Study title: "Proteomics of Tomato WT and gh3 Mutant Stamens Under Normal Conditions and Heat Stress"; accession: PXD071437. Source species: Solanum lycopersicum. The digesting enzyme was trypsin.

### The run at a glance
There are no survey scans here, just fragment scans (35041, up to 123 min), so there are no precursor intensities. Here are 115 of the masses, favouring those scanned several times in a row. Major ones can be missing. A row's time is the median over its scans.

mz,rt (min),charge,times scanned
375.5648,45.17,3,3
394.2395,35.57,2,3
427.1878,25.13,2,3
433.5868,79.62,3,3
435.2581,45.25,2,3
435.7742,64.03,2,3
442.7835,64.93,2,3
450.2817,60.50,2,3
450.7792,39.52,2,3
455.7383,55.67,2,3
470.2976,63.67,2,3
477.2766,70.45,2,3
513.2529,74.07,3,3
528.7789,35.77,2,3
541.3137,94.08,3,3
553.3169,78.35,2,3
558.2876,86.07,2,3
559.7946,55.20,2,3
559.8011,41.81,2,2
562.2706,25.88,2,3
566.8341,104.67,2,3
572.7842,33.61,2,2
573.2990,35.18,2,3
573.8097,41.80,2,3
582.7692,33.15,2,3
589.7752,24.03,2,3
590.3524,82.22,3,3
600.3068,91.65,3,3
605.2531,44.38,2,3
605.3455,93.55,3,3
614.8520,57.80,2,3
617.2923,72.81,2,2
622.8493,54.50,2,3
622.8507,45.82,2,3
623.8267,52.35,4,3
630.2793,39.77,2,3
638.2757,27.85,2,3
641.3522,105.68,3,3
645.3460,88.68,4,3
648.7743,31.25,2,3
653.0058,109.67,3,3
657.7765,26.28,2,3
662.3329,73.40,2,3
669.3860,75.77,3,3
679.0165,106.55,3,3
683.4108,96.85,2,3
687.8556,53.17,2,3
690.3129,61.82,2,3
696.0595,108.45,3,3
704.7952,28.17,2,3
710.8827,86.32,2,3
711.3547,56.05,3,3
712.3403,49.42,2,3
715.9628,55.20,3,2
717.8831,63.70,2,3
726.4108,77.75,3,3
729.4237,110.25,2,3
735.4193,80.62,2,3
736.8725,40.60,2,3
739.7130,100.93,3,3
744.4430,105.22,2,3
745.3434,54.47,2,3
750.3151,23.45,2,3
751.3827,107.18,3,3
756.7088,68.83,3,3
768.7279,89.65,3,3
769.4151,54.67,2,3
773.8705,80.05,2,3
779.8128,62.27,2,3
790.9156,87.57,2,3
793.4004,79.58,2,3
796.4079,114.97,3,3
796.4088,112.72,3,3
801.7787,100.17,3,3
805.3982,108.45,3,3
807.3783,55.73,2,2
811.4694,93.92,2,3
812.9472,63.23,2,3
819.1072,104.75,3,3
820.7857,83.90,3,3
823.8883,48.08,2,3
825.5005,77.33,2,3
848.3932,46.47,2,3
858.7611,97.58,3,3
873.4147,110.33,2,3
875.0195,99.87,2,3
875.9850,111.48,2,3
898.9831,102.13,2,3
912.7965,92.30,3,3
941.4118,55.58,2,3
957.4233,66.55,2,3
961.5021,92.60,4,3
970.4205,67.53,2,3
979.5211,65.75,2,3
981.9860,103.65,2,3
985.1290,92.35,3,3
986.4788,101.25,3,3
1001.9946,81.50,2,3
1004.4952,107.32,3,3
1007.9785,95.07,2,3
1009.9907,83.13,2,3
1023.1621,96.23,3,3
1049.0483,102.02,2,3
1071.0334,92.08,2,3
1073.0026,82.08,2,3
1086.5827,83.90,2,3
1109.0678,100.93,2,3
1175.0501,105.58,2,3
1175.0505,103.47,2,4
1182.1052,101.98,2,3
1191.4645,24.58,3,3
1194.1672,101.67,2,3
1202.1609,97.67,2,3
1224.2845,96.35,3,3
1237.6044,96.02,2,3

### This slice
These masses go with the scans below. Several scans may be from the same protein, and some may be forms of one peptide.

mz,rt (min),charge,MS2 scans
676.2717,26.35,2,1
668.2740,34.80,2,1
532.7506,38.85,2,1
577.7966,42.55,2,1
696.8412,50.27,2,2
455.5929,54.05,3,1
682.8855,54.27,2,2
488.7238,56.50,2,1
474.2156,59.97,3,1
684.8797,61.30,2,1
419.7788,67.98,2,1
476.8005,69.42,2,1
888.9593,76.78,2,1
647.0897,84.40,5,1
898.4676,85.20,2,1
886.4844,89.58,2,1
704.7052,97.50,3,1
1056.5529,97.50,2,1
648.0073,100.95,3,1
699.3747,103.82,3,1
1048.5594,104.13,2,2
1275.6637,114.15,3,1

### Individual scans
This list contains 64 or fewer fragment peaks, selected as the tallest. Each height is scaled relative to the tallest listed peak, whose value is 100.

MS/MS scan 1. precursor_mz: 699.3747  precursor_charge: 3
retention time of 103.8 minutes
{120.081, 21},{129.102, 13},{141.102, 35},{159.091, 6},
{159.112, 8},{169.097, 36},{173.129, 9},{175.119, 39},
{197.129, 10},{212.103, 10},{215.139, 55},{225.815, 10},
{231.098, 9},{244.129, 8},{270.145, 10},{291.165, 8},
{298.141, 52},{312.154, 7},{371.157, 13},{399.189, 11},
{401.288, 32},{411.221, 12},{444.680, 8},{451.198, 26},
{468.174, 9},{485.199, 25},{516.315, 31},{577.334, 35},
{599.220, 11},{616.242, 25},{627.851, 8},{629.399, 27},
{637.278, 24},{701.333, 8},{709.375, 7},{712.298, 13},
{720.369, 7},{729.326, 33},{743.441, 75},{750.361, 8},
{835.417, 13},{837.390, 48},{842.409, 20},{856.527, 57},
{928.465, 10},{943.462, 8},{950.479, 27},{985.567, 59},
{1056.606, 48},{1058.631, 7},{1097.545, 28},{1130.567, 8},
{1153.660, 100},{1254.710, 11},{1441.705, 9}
Peptide call: NPSADMLLTPAELNLDLIR, 99%
Identified fragments:
- internal-PA-CO, 141.10
- internal-PA, 169.10
- y1, 175.12
- internal-LT-H2O, 197.13
- b2, 212.10
- internal-LT, 215.14
- internal-TPA, 270.15
- internal-PAE, 298.14
- internal-PSAD, 371.16
- internal-TPAE, 399.19
- y3, 401.29
- internal-PAEL, 411.22
- b5-NH3, 468.17
- b5, 485.20
- y4, 516.32
- y10++, 577.33
- b6-NH3, 599.22
- b6, 616.24
- y11++, 627.85
- y5, 629.40
- a7, 701.33
- b7-NH3, 712.30
- b7, 729.33
- y6, 743.44
- b8, 842.41
- y7, 856.53
- b9, 943.46
- y8, 985.57
- y9, 1056.61
- y10, 1153.66
- y11, 1254.71
Another precursor seems to contribute: ELSVTEVDKFISLWC[Carbamidomethyl]GSK [z=3] - y3 291.17, y4 451.20, y5 637.28, y6 750.36, y7 837.39, y8 950.48, y9 1097.55

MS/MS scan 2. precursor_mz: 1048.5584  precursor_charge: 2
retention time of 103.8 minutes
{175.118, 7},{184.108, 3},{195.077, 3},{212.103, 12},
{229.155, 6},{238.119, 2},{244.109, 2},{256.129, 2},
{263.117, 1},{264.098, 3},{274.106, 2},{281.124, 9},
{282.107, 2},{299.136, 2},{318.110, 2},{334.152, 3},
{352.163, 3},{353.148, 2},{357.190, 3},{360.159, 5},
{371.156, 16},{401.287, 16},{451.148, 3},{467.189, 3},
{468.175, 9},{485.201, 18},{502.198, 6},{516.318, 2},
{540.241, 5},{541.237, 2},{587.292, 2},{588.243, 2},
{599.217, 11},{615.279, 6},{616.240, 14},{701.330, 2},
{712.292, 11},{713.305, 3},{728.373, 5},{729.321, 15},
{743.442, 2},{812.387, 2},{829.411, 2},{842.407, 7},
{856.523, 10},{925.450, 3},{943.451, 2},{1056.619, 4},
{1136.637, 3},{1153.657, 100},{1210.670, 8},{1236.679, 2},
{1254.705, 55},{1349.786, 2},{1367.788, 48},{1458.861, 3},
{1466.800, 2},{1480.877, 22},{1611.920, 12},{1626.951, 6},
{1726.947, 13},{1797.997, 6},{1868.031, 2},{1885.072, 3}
The same neutral mass as scan 1, at another charge and at about the same time. Recurring here: scan 1's y1, y3, y4, y6, y7, y9, y10 and y11.
Peptide call: NPSADMLLTPAELNLDLIR, 99%
Identified fragments:
- y1, 175.12
- a2, 184.11
- b2-NH3, 195.08
- b2, 212.10
- internal-PSA-H2O, 238.12
- internal-PSA, 256.13
- internal-SAD, 274.11
- b3-H2O, 281.12
- b3-NH3, 282.11
- b3, 299.14
- internal-ADM, 318.11
- b4-H2O, 352.16
- b4-NH3, 353.15
- internal-DML, 360.16
- internal-PSAD, 371.16
- y3, 401.29
- b5-H2O, 467.19
- b5-NH3, 468.18
- b5, 485.20
- internal-PSADM, 502.20
- y4, 516.32
- a6, 588.24
- b6-NH3, 599.22
- internal-PSADML, 615.28
- b6, 616.24
- a7, 701.33
- b7-NH3, 712.29
- b7, 729.32
- y6, 743.44
- b8, 842.41
- y7, 856.52
- b9-H2O, 925.45
- b9, 943.45
- y9, 1056.62
- y10-NH3, 1136.64
- y10, 1153.66
- y11-H2O, 1236.68
- y11, 1254.71
- y12-H2O, 1349.79
- y12, 1367.79
- y13, 1480.88
- y14, 1611.92
- y15, 1726.95
- y16, 1798.00

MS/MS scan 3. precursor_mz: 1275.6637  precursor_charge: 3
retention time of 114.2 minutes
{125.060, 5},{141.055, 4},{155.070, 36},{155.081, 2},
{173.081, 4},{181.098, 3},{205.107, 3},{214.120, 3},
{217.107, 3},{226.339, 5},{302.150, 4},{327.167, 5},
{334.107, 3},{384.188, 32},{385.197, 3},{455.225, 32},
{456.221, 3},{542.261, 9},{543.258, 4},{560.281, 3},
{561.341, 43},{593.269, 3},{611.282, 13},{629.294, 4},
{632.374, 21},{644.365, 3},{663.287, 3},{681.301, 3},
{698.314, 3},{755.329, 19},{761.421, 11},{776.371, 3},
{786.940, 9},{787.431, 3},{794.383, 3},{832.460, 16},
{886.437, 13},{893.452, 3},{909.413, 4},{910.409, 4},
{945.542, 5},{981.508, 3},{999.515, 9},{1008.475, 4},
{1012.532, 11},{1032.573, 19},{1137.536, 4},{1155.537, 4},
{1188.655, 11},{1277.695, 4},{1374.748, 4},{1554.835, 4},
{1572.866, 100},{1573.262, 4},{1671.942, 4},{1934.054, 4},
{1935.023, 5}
Peptide call: [Acetyl]-AVNGASSSGLIVSFGEM[Oxidation]LIDFVPTVSGVSLAEAPGFLK, 90%
Identified fragments:
- internal-PG, 155.08
- internal-VN, 214.12
- internal-PGF, 302.15
- b3, 327.17
- internal-GEM[Oxidation], 334.11
- b4, 384.19
- b5, 455.23
- b6, 542.26
- y5, 561.34
- b7-H2O, 611.28
- b7, 629.29
- y6, 632.37
- b8-H2O, 698.31
- b9-H2O, 755.33
- y7, 761.42
- y16++, 786.94
- y8, 832.46
- b10, 886.44
- y9, 945.54
- b11-H2O, 981.51
- b11, 999.52
- y10, 1032.57
- y12, 1188.66
- y16, 1572.87
- y17, 1671.94
- y19, 1934.05

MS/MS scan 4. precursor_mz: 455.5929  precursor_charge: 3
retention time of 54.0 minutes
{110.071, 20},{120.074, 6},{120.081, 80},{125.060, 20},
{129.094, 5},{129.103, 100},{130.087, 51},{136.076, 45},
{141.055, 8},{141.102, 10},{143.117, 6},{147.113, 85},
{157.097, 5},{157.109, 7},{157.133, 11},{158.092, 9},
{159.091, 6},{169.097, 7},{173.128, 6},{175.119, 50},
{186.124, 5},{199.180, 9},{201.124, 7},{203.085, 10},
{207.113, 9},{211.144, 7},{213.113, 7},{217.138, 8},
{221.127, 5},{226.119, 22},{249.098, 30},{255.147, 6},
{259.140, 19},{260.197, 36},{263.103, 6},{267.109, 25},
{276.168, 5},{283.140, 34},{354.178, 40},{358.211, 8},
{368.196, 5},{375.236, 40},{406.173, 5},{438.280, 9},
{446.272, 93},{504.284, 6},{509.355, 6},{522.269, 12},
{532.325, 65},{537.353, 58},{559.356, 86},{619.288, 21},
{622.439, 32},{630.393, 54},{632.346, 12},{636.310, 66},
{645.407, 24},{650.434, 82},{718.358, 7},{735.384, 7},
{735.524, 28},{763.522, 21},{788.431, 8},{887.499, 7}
Peptide call: APGGAPANVAIAVTR, 99%
Identified fragments:
- a2, 141.10
- y1-H2O, 157.11
- y1-NH3, 158.09
- b2, 169.10
- y1, 175.12
- b3, 226.12
- a4, 255.15
- y2-NH3, 259.14
- y2, 276.17
- b4, 283.14
- b5, 354.18
- y3-NH3, 358.21
- y3, 375.24
- y4, 446.27
- b7, 522.27
- y5, 559.36
- b8-NH3, 619.29
- y6, 630.39
- b8, 636.31
- b9-NH3, 718.36
- b9, 735.38

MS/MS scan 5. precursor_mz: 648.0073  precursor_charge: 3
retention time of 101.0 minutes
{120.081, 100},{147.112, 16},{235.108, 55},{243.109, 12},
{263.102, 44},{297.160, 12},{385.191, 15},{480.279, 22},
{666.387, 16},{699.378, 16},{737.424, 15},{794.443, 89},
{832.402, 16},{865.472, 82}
Peptide call: DFINGAVGGFVAGASVLGYK, 90%
Identified fragments:
- immonium F, 120.08
- y1, 147.11
- a2, 235.11
- internal-NGA, 243.11
- b2, 263.10
- y4, 480.28
- y6, 666.39
- y7, 737.42
- y8, 794.44
- y9, 865.47

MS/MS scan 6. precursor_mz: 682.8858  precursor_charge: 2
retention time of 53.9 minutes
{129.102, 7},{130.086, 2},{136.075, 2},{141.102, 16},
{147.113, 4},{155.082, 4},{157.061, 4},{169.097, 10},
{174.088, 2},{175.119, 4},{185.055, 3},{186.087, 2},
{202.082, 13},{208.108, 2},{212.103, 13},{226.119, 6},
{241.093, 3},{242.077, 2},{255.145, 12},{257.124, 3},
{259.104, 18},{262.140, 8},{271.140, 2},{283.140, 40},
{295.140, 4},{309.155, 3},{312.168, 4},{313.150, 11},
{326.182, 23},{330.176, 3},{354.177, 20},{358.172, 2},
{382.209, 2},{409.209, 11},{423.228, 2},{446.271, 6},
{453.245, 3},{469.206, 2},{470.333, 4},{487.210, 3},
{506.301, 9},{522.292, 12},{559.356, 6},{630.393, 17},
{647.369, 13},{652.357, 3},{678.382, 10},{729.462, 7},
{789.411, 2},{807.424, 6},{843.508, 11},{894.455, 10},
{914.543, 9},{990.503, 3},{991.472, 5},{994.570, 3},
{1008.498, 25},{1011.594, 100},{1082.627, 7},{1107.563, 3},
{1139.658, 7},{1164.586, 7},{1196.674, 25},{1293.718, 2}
The same neutral mass as scan 4, in a different charge state and at about the same time. The peaks in common include scan 4's b2, b3, b4, b5, y1, y4, y5 and y6.
Peptide call: APGGAPANVAIAVTR, 99%
Identified fragments:
- a2, 141.10
- internal-PG, 155.08
- b2, 169.10
- y1, 175.12
- internal-AN, 186.09
- b3-H2O, 208.11
- internal-PGG, 212.10
- b3, 226.12
- a4, 255.15
- b4, 283.14
- a5, 326.18
- b5, 354.18
- internal-PANV, 382.21
- y4, 446.27
- internal-PANVA, 453.25
- y10++, 506.30
- y5, 559.36
- y6, 630.39
- y14++, 647.37
- y7, 729.46
- y8, 843.51
- y9, 914.54
- y10-NH3, 994.57
- y10, 1011.59
- y11, 1082.63
- y12, 1139.66
- y13, 1196.67
- y14, 1293.72
Another precursor seems to contribute: SNGVNSEGVLFDK [z=2] - y1 147.11, b2 202.08, b3 259.10, y2 262.14, b4 358.17, y3 409.21, y4 522.29, y6 678.38, y7 807.42, y8 894.46, y9 1008.50, y10 1107.56, y11 1164.59

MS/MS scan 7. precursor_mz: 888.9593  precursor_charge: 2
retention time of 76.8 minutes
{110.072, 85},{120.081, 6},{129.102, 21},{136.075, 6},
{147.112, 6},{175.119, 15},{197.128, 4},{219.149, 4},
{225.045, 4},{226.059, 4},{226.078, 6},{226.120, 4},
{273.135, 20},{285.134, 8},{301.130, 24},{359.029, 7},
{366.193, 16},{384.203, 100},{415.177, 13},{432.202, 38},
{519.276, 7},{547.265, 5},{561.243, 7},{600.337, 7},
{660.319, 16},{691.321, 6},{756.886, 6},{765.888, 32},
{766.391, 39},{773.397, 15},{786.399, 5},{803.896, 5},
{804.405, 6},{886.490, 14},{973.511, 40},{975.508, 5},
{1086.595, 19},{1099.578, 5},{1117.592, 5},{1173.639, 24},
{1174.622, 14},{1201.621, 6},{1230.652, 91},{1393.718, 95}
Peptide call: VFHYGSISLIVEPC[Carbamidomethyl]R, 99%
Identified fragments:
- immonium H, 110.07
- immonium F, 120.08
- immonium Y, 136.08
- y1, 175.12
- a2, 219.15
- internal-HY-CO, 273.14
- internal-FH, 285.13
- internal-HY, 301.13
- b3-H2O, 366.19
- b3, 384.20
- y3-NH3, 415.18
- y3, 432.20
- a4, 519.28
- b4, 547.27
- y4, 561.24
- y5, 660.32
- b6, 691.32
- y13-H2O++, 756.89
- y13++, 765.89
- y13++ iso1, 766.39
- y6, 773.40
- b7-H2O, 786.40
- b7, 804.41
- y7, 886.49
- y8, 973.51
- y9, 1086.60
- b10, 1117.59
- y10, 1173.64
- y11, 1230.65
- y12, 1393.72

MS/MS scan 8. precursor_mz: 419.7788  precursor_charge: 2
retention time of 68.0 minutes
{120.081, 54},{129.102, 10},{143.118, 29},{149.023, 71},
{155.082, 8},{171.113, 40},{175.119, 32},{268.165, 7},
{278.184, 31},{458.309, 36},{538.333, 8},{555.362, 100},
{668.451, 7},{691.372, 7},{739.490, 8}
Peptide call: VALPGLIR, 99%
Identified fragments:
- a2, 143.12
- internal-PG, 155.08
- b2, 171.11
- y1, 175.12
- internal-LPG, 268.17
- y5++, 278.18
- y4, 458.31
- y5-NH3, 538.33
- y5, 555.36
- y6, 668.45
- y7, 739.49

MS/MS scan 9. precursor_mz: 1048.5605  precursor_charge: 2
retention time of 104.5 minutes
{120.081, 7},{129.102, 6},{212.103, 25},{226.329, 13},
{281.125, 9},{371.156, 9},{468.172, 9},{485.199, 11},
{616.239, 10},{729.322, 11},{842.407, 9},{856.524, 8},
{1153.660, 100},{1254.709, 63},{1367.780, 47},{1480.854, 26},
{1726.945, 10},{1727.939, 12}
Same neutral mass as scan 1, at another charge. Recurring here: scan 1's b2, b5, b6, b7, b8, y7, y10 and y11.
Peptide call: NPSADMLLTPAELNLDLIR, 90%
Identified fragments:
- b2, 212.10
- b3-H2O, 281.13
- internal-PSAD, 371.16
- b5-NH3, 468.17
- b5, 485.20
- b6, 616.24
- b7, 729.32
- b8, 842.41
- y7, 856.52
- y10, 1153.66
- y11, 1254.71
- y12, 1367.78
- y15, 1726.95
- y15 iso1, 1727.94

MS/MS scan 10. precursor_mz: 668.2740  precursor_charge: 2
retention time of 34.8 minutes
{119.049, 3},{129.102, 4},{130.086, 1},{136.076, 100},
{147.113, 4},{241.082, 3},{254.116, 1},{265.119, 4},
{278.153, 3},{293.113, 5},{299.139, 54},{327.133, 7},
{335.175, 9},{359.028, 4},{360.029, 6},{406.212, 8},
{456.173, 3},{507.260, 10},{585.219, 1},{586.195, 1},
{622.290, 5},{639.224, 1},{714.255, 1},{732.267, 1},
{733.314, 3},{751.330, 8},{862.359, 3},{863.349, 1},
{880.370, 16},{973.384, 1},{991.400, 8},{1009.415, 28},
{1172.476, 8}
Peptide call: YYEEEDTAGMK, 99%
Identified fragments:
- y1-H2O, 129.10
- y1-NH3, 130.09
- immonium Y, 136.08
- y1, 147.11
- internal-YE-CO, 265.12
- y2, 278.15
- internal-YE, 293.11
- a2, 299.14
- b2, 327.13
- y3, 335.18
- y4, 406.21
- b3, 456.17
- y5, 507.26
- b4, 585.22
- y6, 622.29
- b5, 714.26
- y7-H2O, 733.31
- y7, 751.33
- y8-H2O, 862.36
- y8-NH3, 863.35
- y8, 880.37
- y9-H2O, 991.40
- y9, 1009.42
- y10, 1172.48

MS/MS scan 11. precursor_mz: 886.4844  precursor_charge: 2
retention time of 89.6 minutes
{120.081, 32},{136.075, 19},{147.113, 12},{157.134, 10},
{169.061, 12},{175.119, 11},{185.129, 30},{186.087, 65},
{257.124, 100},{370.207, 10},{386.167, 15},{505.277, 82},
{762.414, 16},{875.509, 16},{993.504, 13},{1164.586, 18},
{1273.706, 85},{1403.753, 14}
Peptide call: GQAIEPTSIISGLPFNK, 99%
Identified fragments:
- immonium F, 120.08
- y1, 147.11
- internal-AI-CO, 157.13
- b2-NH3, 169.06
- internal-AI, 185.13
- b2, 186.09
- b3, 257.12
- b4, 370.21
- y4, 505.28
- y7, 762.41
- y12, 1273.71

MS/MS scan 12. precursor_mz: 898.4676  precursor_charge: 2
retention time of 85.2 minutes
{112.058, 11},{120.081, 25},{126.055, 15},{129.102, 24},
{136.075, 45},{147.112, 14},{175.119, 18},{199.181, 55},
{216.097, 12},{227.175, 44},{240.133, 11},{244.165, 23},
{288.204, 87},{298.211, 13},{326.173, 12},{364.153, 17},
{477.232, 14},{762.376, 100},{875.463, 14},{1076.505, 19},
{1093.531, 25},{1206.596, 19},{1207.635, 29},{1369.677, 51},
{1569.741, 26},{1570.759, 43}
Peptide call: no peptide assigned

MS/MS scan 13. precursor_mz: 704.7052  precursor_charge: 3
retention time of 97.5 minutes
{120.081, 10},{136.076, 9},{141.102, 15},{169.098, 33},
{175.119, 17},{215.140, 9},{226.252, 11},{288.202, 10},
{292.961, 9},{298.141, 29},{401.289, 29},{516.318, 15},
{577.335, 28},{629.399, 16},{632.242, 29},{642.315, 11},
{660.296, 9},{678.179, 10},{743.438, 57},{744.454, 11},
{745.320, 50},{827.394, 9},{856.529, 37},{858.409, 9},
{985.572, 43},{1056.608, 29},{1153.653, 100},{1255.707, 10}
Relative to scan 9, this peptide measures about 15.99 Da heavier. Shared peaks include scan 9's y7 and y10. Moved by the same mass: scan 9's b7 to 745.32, b8 to 858.41.
Peptide call: NPSADM[Oxidation]LLTPAELNLDLIR, 99%
Identified fragments:
- internal-PA-CO, 141.10
- internal-PA, 169.10
- y1, 175.12
- internal-LT, 215.14
- y2, 288.20
- internal-PAE, 298.14
- y3, 401.29
- y4, 516.32
- y10++, 577.34
- y5, 629.40
- b6, 632.24
- y6, 743.44
- b7, 745.32
- y7, 856.53
- b8, 858.41
- y8, 985.57
- y9, 1056.61
- y10, 1153.65

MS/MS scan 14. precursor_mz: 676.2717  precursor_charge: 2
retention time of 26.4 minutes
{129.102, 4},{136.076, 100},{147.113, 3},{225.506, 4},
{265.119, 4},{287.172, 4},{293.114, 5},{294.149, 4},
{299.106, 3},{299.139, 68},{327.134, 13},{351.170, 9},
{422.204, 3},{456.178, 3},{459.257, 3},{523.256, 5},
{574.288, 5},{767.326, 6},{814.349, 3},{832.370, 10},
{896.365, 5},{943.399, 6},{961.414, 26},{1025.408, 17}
Against scan 10, the neutral mass is about 16.00 Da heavier. The peaks in common include that scan's b2, b3 and y1. Moved by the same mass: scan 10's y2 to 294.15, y3 to 351.17, y4 to 422.20, y5 to 523.26, y7 to 767.33.
Peptide call: YYEEEDTAGM[Oxidation]K, 99%
Identified fragments:
- y1-H2O, 129.10
- immonium Y, 136.08
- y1, 147.11
- internal-YE-CO, 265.12
- y3-CH4SO, 287.17
- internal-YE, 293.11
- y2, 294.15
- a2, 299.14
- b2, 327.13
- y3, 351.17
- y4, 422.20
- b3, 456.18
- y5-CH4SO, 459.26
- y5, 523.26
- y6-CH4SO, 574.29
- y7, 767.33
- y8-CH4SO, 832.37
- y8, 896.37
- y9-CH4SO, 961.41
- y9, 1025.41

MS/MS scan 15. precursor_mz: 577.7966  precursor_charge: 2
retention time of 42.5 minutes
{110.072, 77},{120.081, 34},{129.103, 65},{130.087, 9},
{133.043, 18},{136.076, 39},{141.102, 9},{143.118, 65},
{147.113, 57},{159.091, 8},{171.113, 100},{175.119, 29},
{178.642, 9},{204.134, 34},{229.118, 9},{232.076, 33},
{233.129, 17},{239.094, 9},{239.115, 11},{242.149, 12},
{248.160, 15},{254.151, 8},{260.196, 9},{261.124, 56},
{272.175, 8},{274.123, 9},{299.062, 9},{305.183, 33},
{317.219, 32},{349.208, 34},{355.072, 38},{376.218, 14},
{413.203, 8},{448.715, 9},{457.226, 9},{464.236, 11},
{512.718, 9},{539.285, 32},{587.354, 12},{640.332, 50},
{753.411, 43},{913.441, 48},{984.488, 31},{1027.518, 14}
Peptide call: VAAC[Carbamidomethyl]LTYATGK, 99%
Identified fragments:
- y1-H2O, 129.10
- y1-NH3, 130.09
- immonium C(cam), 133.04
- immonium Y, 136.08
- a2, 143.12
- y1, 147.11
- b2, 171.11
- y2, 204.13
- internal-AC[Carbamidomethyl], 232.08
- b3, 242.15
- internal-C[Carbamidomethyl]L, 274.12
- y3, 305.18
- y4, 376.22
- y8-NH3++, 448.72
- y8++, 457.23
- y5, 539.29
- y6, 640.33
- y7, 753.41
- y8, 913.44
- y9, 984.49

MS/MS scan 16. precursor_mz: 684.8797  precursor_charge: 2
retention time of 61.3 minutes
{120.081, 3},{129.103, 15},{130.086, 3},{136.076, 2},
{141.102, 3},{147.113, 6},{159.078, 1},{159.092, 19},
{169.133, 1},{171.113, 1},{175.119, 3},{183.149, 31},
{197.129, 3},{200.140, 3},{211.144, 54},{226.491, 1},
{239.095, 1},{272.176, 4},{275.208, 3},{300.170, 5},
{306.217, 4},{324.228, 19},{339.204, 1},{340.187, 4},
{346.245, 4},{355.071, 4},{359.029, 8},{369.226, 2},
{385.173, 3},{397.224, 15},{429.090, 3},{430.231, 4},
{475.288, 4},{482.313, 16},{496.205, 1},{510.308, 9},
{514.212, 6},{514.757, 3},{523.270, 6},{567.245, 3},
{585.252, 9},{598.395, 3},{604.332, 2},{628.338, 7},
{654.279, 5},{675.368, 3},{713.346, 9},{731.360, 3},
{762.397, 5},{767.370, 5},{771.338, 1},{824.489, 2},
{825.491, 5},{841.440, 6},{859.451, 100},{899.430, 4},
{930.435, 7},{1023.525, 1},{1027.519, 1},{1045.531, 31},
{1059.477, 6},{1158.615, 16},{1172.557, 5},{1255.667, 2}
Peptide call: LPLWPSAEEAKK, 99%
Identified fragments:
- y1-H2O, 129.10
- y1-NH3, 130.09
- y1, 147.11
- immonium W, 159.09
- a2, 183.15
- internal-AK, 200.14
- b2, 211.14
- internal-LW-CO, 272.18
- y2, 275.21
- internal-LW, 300.17
- b3-H2O, 306.22
- b3, 324.23
- y3, 346.25
- internal-PSAE, 385.17
- internal-PLW, 397.22
- y8++, 430.23
- y4, 475.29
- a4, 482.31
- b4, 510.31
- internal-PSAEE, 514.21
- y9-NH3++, 514.76
- y9++, 523.27
- internal-PSAEEA, 585.25
- y5, 604.33
- y11++, 628.34
- y6, 675.37
- y7, 762.40
- y8-H2O, 841.44
- y8, 859.45
- y9-H2O, 1027.52
- y9, 1045.53
- y10, 1158.62
- y11, 1255.67

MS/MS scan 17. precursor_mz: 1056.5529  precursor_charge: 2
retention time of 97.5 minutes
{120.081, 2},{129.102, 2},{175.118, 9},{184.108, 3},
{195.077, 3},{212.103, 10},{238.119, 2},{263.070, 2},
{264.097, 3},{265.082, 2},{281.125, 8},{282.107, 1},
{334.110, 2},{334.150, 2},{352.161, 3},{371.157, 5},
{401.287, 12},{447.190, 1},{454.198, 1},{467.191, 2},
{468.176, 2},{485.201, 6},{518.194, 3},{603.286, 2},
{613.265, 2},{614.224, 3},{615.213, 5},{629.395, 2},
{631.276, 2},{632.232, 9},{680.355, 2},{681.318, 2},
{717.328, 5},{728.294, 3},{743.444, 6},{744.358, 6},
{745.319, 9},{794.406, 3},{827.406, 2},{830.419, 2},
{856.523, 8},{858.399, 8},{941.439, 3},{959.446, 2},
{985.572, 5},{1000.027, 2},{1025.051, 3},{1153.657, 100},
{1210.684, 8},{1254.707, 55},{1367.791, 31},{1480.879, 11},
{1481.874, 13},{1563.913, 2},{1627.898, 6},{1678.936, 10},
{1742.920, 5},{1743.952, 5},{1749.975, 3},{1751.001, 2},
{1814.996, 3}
Same neutral mass as scan 13, at another charge and at about the same time. Shared peaks include that scan's b8, y1, y3, y5, y6, y7, y8 and y10.
Peptide call: NPSADM[Oxidation]LLTPAELNLDLIR, 99%
Identified fragments:
- y1, 175.12
- a2, 184.11
- b2-NH3, 195.08
- b2, 212.10
- internal-DM[Oxidation], 263.07
- b3-H2O, 281.13
- b3-NH3, 282.11
- b4-H2O, 352.16
- internal-PSAD, 371.16
- y3, 401.29
- internal-ADM[Oxidation]L, 447.19
- b5-H2O, 467.19
- b5-NH3, 468.18
- b5, 485.20
- internal-PSADM[Oxidation], 518.19
- b6-H2O, 614.22
- b6-NH3, 615.21
- y5, 629.40
- internal-PSADM[Oxidation]L, 631.28
- b6, 632.23
- b7-CH4SO, 681.32
- a7, 717.33
- b7-NH3, 728.29
- y6, 743.44
- b7, 745.32
- b8-CH4SO, 794.41
- y7, 856.52
- b8, 858.40
- b9-H2O, 941.44
- b9, 959.45
- y8, 985.57
- y10, 1153.66
- y11, 1254.71
- y12, 1367.79
- y13, 1480.88
- y13 iso1, 1481.87
- y14-CH4SO, 1563.91
- y14, 1627.90
- y15-CH4SO, 1678.94
- y15, 1742.92
- y16-CH4SO, 1749.98

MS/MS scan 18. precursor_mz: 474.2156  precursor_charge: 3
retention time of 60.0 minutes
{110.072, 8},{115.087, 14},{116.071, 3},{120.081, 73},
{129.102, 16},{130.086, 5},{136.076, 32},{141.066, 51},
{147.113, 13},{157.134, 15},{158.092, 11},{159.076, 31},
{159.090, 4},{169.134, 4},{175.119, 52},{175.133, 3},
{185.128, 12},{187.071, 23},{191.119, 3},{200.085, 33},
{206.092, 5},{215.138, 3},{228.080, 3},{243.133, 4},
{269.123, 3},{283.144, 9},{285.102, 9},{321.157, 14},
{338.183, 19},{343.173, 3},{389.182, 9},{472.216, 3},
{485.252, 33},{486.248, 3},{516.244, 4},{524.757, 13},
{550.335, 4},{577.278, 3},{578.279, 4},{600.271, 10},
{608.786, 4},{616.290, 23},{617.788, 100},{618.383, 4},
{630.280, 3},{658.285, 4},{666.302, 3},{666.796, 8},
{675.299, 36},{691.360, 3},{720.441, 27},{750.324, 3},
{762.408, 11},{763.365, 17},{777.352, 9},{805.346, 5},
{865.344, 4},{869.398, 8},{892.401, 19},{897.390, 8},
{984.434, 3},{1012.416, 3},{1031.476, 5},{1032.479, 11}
Peptide call: ADGEREFMFYR, 99%
Identified fragments:
- immonium F, 120.08
- immonium Y, 136.08
- y1-NH3, 158.09
- a2, 159.08
- y1, 175.12
- b2, 187.07
- y3++, 243.13
- y2-NH3, 321.16
- y2, 338.18
- internal-GER, 343.17
- internal-GERE, 472.22
- y3, 485.25
- y7-NH3++, 516.24
- y7++, 524.76
- y9-H2O++, 608.79
- y4, 616.29
- y9++, 617.79
- a6, 630.28
- b6, 658.29
- y10-H2O++, 666.30
- y10-NH3++, 666.80
- y10++, 675.30
- y5, 763.37
- a7, 777.35
- b7, 805.35
- y6, 892.40
- y7-NH3, 1031.48

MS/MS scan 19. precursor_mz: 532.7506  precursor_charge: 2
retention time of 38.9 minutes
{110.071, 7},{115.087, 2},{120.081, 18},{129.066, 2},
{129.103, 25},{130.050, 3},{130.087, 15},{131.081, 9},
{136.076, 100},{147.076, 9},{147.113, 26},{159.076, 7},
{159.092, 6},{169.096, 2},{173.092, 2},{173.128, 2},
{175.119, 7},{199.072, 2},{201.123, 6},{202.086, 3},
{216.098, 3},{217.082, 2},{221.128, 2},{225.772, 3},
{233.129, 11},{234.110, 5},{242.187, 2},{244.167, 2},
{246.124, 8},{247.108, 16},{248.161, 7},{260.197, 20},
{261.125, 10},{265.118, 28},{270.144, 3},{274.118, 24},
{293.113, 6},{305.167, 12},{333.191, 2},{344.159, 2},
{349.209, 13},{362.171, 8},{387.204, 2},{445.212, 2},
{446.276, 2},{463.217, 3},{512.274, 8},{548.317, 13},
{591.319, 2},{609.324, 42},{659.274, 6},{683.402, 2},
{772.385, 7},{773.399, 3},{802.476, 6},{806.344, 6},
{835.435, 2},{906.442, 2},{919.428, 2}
Peptide call: EYYPYTTK, 99%
Identified fragments:
- y1-H2O, 129.10
- y1-NH3, 130.09
- immonium Y, 136.08
- y1, 147.11
- internal-YP-CO, 233.13
- y2, 248.16
- internal-YP, 261.13
- a2, 265.12
- b2, 293.11
- y5++, 305.17
- internal-PYT-H2O, 344.16
- y3, 349.21
- internal-PYT, 362.17
- internal-PYTT, 463.22
- y4, 512.27
- y5-H2O, 591.32
- y5, 609.32
- y6, 772.39

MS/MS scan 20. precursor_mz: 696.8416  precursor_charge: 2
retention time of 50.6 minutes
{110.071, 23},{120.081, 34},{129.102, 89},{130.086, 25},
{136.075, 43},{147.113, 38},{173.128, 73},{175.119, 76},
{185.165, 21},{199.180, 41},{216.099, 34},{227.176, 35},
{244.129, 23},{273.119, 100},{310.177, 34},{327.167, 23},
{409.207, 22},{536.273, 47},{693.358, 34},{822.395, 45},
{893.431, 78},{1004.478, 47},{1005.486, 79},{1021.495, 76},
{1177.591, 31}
Peptide call: TNGVQAEGINFDK, 99%
Identified fragments:
- immonium F, 120.08
- y1-H2O, 129.10
- y1-NH3, 130.09
- y1, 147.11
- b2, 216.10
- y2-H2O, 244.13
- b3, 273.12
- y3, 409.21
- y6, 693.36
- y7, 822.40
- y8, 893.43
- y9-NH3, 1004.48
- y9, 1021.50
- y11, 1177.59

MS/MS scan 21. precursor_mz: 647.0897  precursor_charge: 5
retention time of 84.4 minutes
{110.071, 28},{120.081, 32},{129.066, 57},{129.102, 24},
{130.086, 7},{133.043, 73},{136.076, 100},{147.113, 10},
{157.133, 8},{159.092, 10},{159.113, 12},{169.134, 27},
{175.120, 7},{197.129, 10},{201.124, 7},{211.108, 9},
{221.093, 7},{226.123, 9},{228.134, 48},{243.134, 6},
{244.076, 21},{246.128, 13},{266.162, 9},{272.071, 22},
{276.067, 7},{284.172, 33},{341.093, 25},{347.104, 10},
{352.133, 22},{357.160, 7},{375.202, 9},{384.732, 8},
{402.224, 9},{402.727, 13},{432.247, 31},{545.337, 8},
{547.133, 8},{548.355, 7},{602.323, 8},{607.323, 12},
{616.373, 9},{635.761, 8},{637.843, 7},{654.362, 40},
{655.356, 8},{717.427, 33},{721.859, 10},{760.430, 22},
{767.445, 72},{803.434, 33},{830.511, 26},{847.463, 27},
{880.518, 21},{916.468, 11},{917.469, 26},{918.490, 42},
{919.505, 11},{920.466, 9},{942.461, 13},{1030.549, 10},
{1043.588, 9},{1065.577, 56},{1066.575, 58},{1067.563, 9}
Peptide call: EC[Carbamidomethyl]C[Carbamidomethyl]DAAEDIKDHDPVC[Carbamidomethyl]LC[Carbamidomethyl]YIIEQIHK, 90%
Identified fragments:
- immonium H, 110.07
- y1-H2O, 129.10
- y1-NH3, 130.09
- immonium C(cam), 133.04
- immonium Y, 136.08
- y1, 147.11
- y2-H2O, 266.16
- b2-H2O, 272.07
- y2, 284.17
- internal-C[Carbamidomethyl]DA, 347.10
- internal-PVC[Carbamidomethyl], 357.16
- y7-NH3++, 432.25
- b4-H2O, 547.13
- y9++, 602.32
- y5, 654.36
- y6, 767.45
- y7, 880.52
- y8, 1043.59

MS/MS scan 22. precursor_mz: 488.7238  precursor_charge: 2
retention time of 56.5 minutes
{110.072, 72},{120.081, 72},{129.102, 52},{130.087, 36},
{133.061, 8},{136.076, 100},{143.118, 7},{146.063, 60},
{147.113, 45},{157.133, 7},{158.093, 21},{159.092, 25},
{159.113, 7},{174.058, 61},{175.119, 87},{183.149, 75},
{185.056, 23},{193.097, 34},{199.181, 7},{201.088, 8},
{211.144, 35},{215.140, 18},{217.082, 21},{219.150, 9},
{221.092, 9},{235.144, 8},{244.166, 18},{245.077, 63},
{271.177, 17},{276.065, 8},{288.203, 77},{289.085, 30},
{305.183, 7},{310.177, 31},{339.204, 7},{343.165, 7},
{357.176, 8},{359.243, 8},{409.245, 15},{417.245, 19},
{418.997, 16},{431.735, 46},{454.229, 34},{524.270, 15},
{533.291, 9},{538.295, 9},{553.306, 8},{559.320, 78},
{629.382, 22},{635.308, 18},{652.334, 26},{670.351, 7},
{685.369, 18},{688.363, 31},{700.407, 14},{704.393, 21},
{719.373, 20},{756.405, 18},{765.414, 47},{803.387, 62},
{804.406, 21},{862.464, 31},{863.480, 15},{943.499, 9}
Peptide call: [Acetyl]-MDEAAELR, 99%
Identified fragments:
- a1, 146.06
- y1-NH3, 158.09
- b1, 174.06
- y1, 175.12
- y2-NH3, 271.18
- y2, 288.20
- b2, 289.09
- y3, 417.25
- y5, 559.32
- y6-H2O, 670.35
- y6, 688.36
- y7, 803.39

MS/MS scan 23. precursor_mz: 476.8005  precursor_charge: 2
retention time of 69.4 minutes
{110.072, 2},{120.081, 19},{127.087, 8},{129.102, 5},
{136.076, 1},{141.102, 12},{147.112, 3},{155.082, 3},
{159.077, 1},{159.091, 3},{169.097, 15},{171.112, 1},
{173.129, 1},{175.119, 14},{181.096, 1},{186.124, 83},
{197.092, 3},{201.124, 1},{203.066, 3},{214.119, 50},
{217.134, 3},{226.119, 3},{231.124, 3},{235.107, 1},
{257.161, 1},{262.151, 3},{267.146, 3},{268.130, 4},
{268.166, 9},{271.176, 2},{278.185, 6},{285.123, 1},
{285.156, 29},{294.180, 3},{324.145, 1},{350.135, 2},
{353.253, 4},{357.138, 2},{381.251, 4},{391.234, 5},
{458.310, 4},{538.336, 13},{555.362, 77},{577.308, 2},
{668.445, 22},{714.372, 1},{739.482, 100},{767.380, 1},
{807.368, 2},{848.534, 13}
Against scan 8, the neutral mass is about 114.04 Da heavier. Shared peaks include that scan's y1, y4, y5, y5++, y6 and y7. Shifted by that mass: that scan's b2 to 285.16 (b3 here).
Peptide call: NVALPGLIR, 99%
Identified fragments:
- internal-PG-CO, 127.09
- internal-PG, 155.08
- internal-VA, 171.11
- y1, 175.12
- a2, 186.12
- b2-NH3, 197.09
- b2, 214.12
- a3, 257.16
- b3-H2O, 267.15
- b3-NH3, 268.13
- internal-LPG, 268.17
- y2-NH3, 271.18
- y5++, 278.19
- b3, 285.16
- internal-VALP, 381.25
- y4, 458.31
- y5-NH3, 538.34
- y5, 555.36
- y6, 668.45
- y7, 739.48

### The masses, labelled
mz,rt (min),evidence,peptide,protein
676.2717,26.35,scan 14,YYEEEDTAGM[Oxidation]K,Uncharacterized protein (A0A3Q7IJK5)
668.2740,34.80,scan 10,YYEEEDTAGMK,Uncharacterized protein (A0A3Q7IJK5)
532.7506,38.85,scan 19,EYYPYTTK,Uncharacterized protein (A0A3Q7IJK5)
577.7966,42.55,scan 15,VAAC[Carbamidomethyl]LTYATGK,Bifunctional inhibitor/plant lipid transfer protein/seed storage helical domain-containing protein (A0A3Q7GHC2)
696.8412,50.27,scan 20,TNGVQAEGINFDK,FRK2
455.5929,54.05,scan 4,APGGAPANVAIAVTR,FRK2
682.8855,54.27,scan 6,APGGAPANVAIAVTR,FRK2
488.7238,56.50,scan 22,[Acetyl]-MDEAAELR,Uncharacterized protein (A0A3Q7IJK5)
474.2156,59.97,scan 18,ADGEREFMFYR,FRK2
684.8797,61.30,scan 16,LPLWPSAEEAKK,FRK2
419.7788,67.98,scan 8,VALPGLIR,Uncharacterized protein (A0A3Q7IJK5)
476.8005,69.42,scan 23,NVALPGLIR,Uncharacterized protein (A0A3Q7IJK5)
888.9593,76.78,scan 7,VFHYGSISLIVEPC[Carbamidomethyl]R,FRK2
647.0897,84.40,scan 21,EC[Carbamidomethyl]C[Carbamidomethyl]DAAEDIKDHDPVC[Carbamidomethyl]LC[Carbamidomethyl]YIIEQIHK,Bifunctional inhibitor/plant lipid transfer protein/seed storage helical domain-containing protein (A0A3Q7GHC2)
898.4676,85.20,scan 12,unknown,-
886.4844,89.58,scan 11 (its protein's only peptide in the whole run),GQAIEPTSIISGLPFNK,Uncharacterized protein (A0A3Q7FBS4) (rests on one peptide)
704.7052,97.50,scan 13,NPSADM[Oxidation]LLTPAELNLDLIR,FRK2
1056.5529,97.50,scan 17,NPSADM[Oxidation]LLTPAELNLDLIR,FRK2
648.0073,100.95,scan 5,DFINGAVGGFVAGASVLGYK,Uncharacterized protein (A0A3Q7IJK5)
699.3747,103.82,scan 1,NPSADMLLTPAELNLDLIR,FRK2
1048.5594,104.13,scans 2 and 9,NPSADMLLTPAELNLDLIR,FRK2
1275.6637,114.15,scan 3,[Acetyl]-AVNGASSSGLIVSFGEM[Oxidation]LIDFVPTVSGVSLAEAPGFLK,FRK2

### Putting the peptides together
- Scans 1, 2, 3, 4, 6, 7, 9, 13, 16, 17, 18 and 20: 7 peptides of Fructokinase-2 (FRK2, Q42896). These scans cover residues 2-54, 80-92, 105-134, 138-152 and 177-188 of its 328 residues.
- Scans 5, 8, 10, 14, 19, 22 and 23: 6 peptides of Uncharacterized protein (LOC101251044, A0A3Q7IJK5). These scans cover residues 1-19, 50-58, 92-111 and 146-153 of its 159 residues.
- Scans 15 and 21: 2 peptides of Bifunctional inhibitor/plant lipid transfer protein/seed storage helical domain-containing protein (A0A3Q7GHC2). These scans cover residues 39-49 and 56-81 of its 186 residues.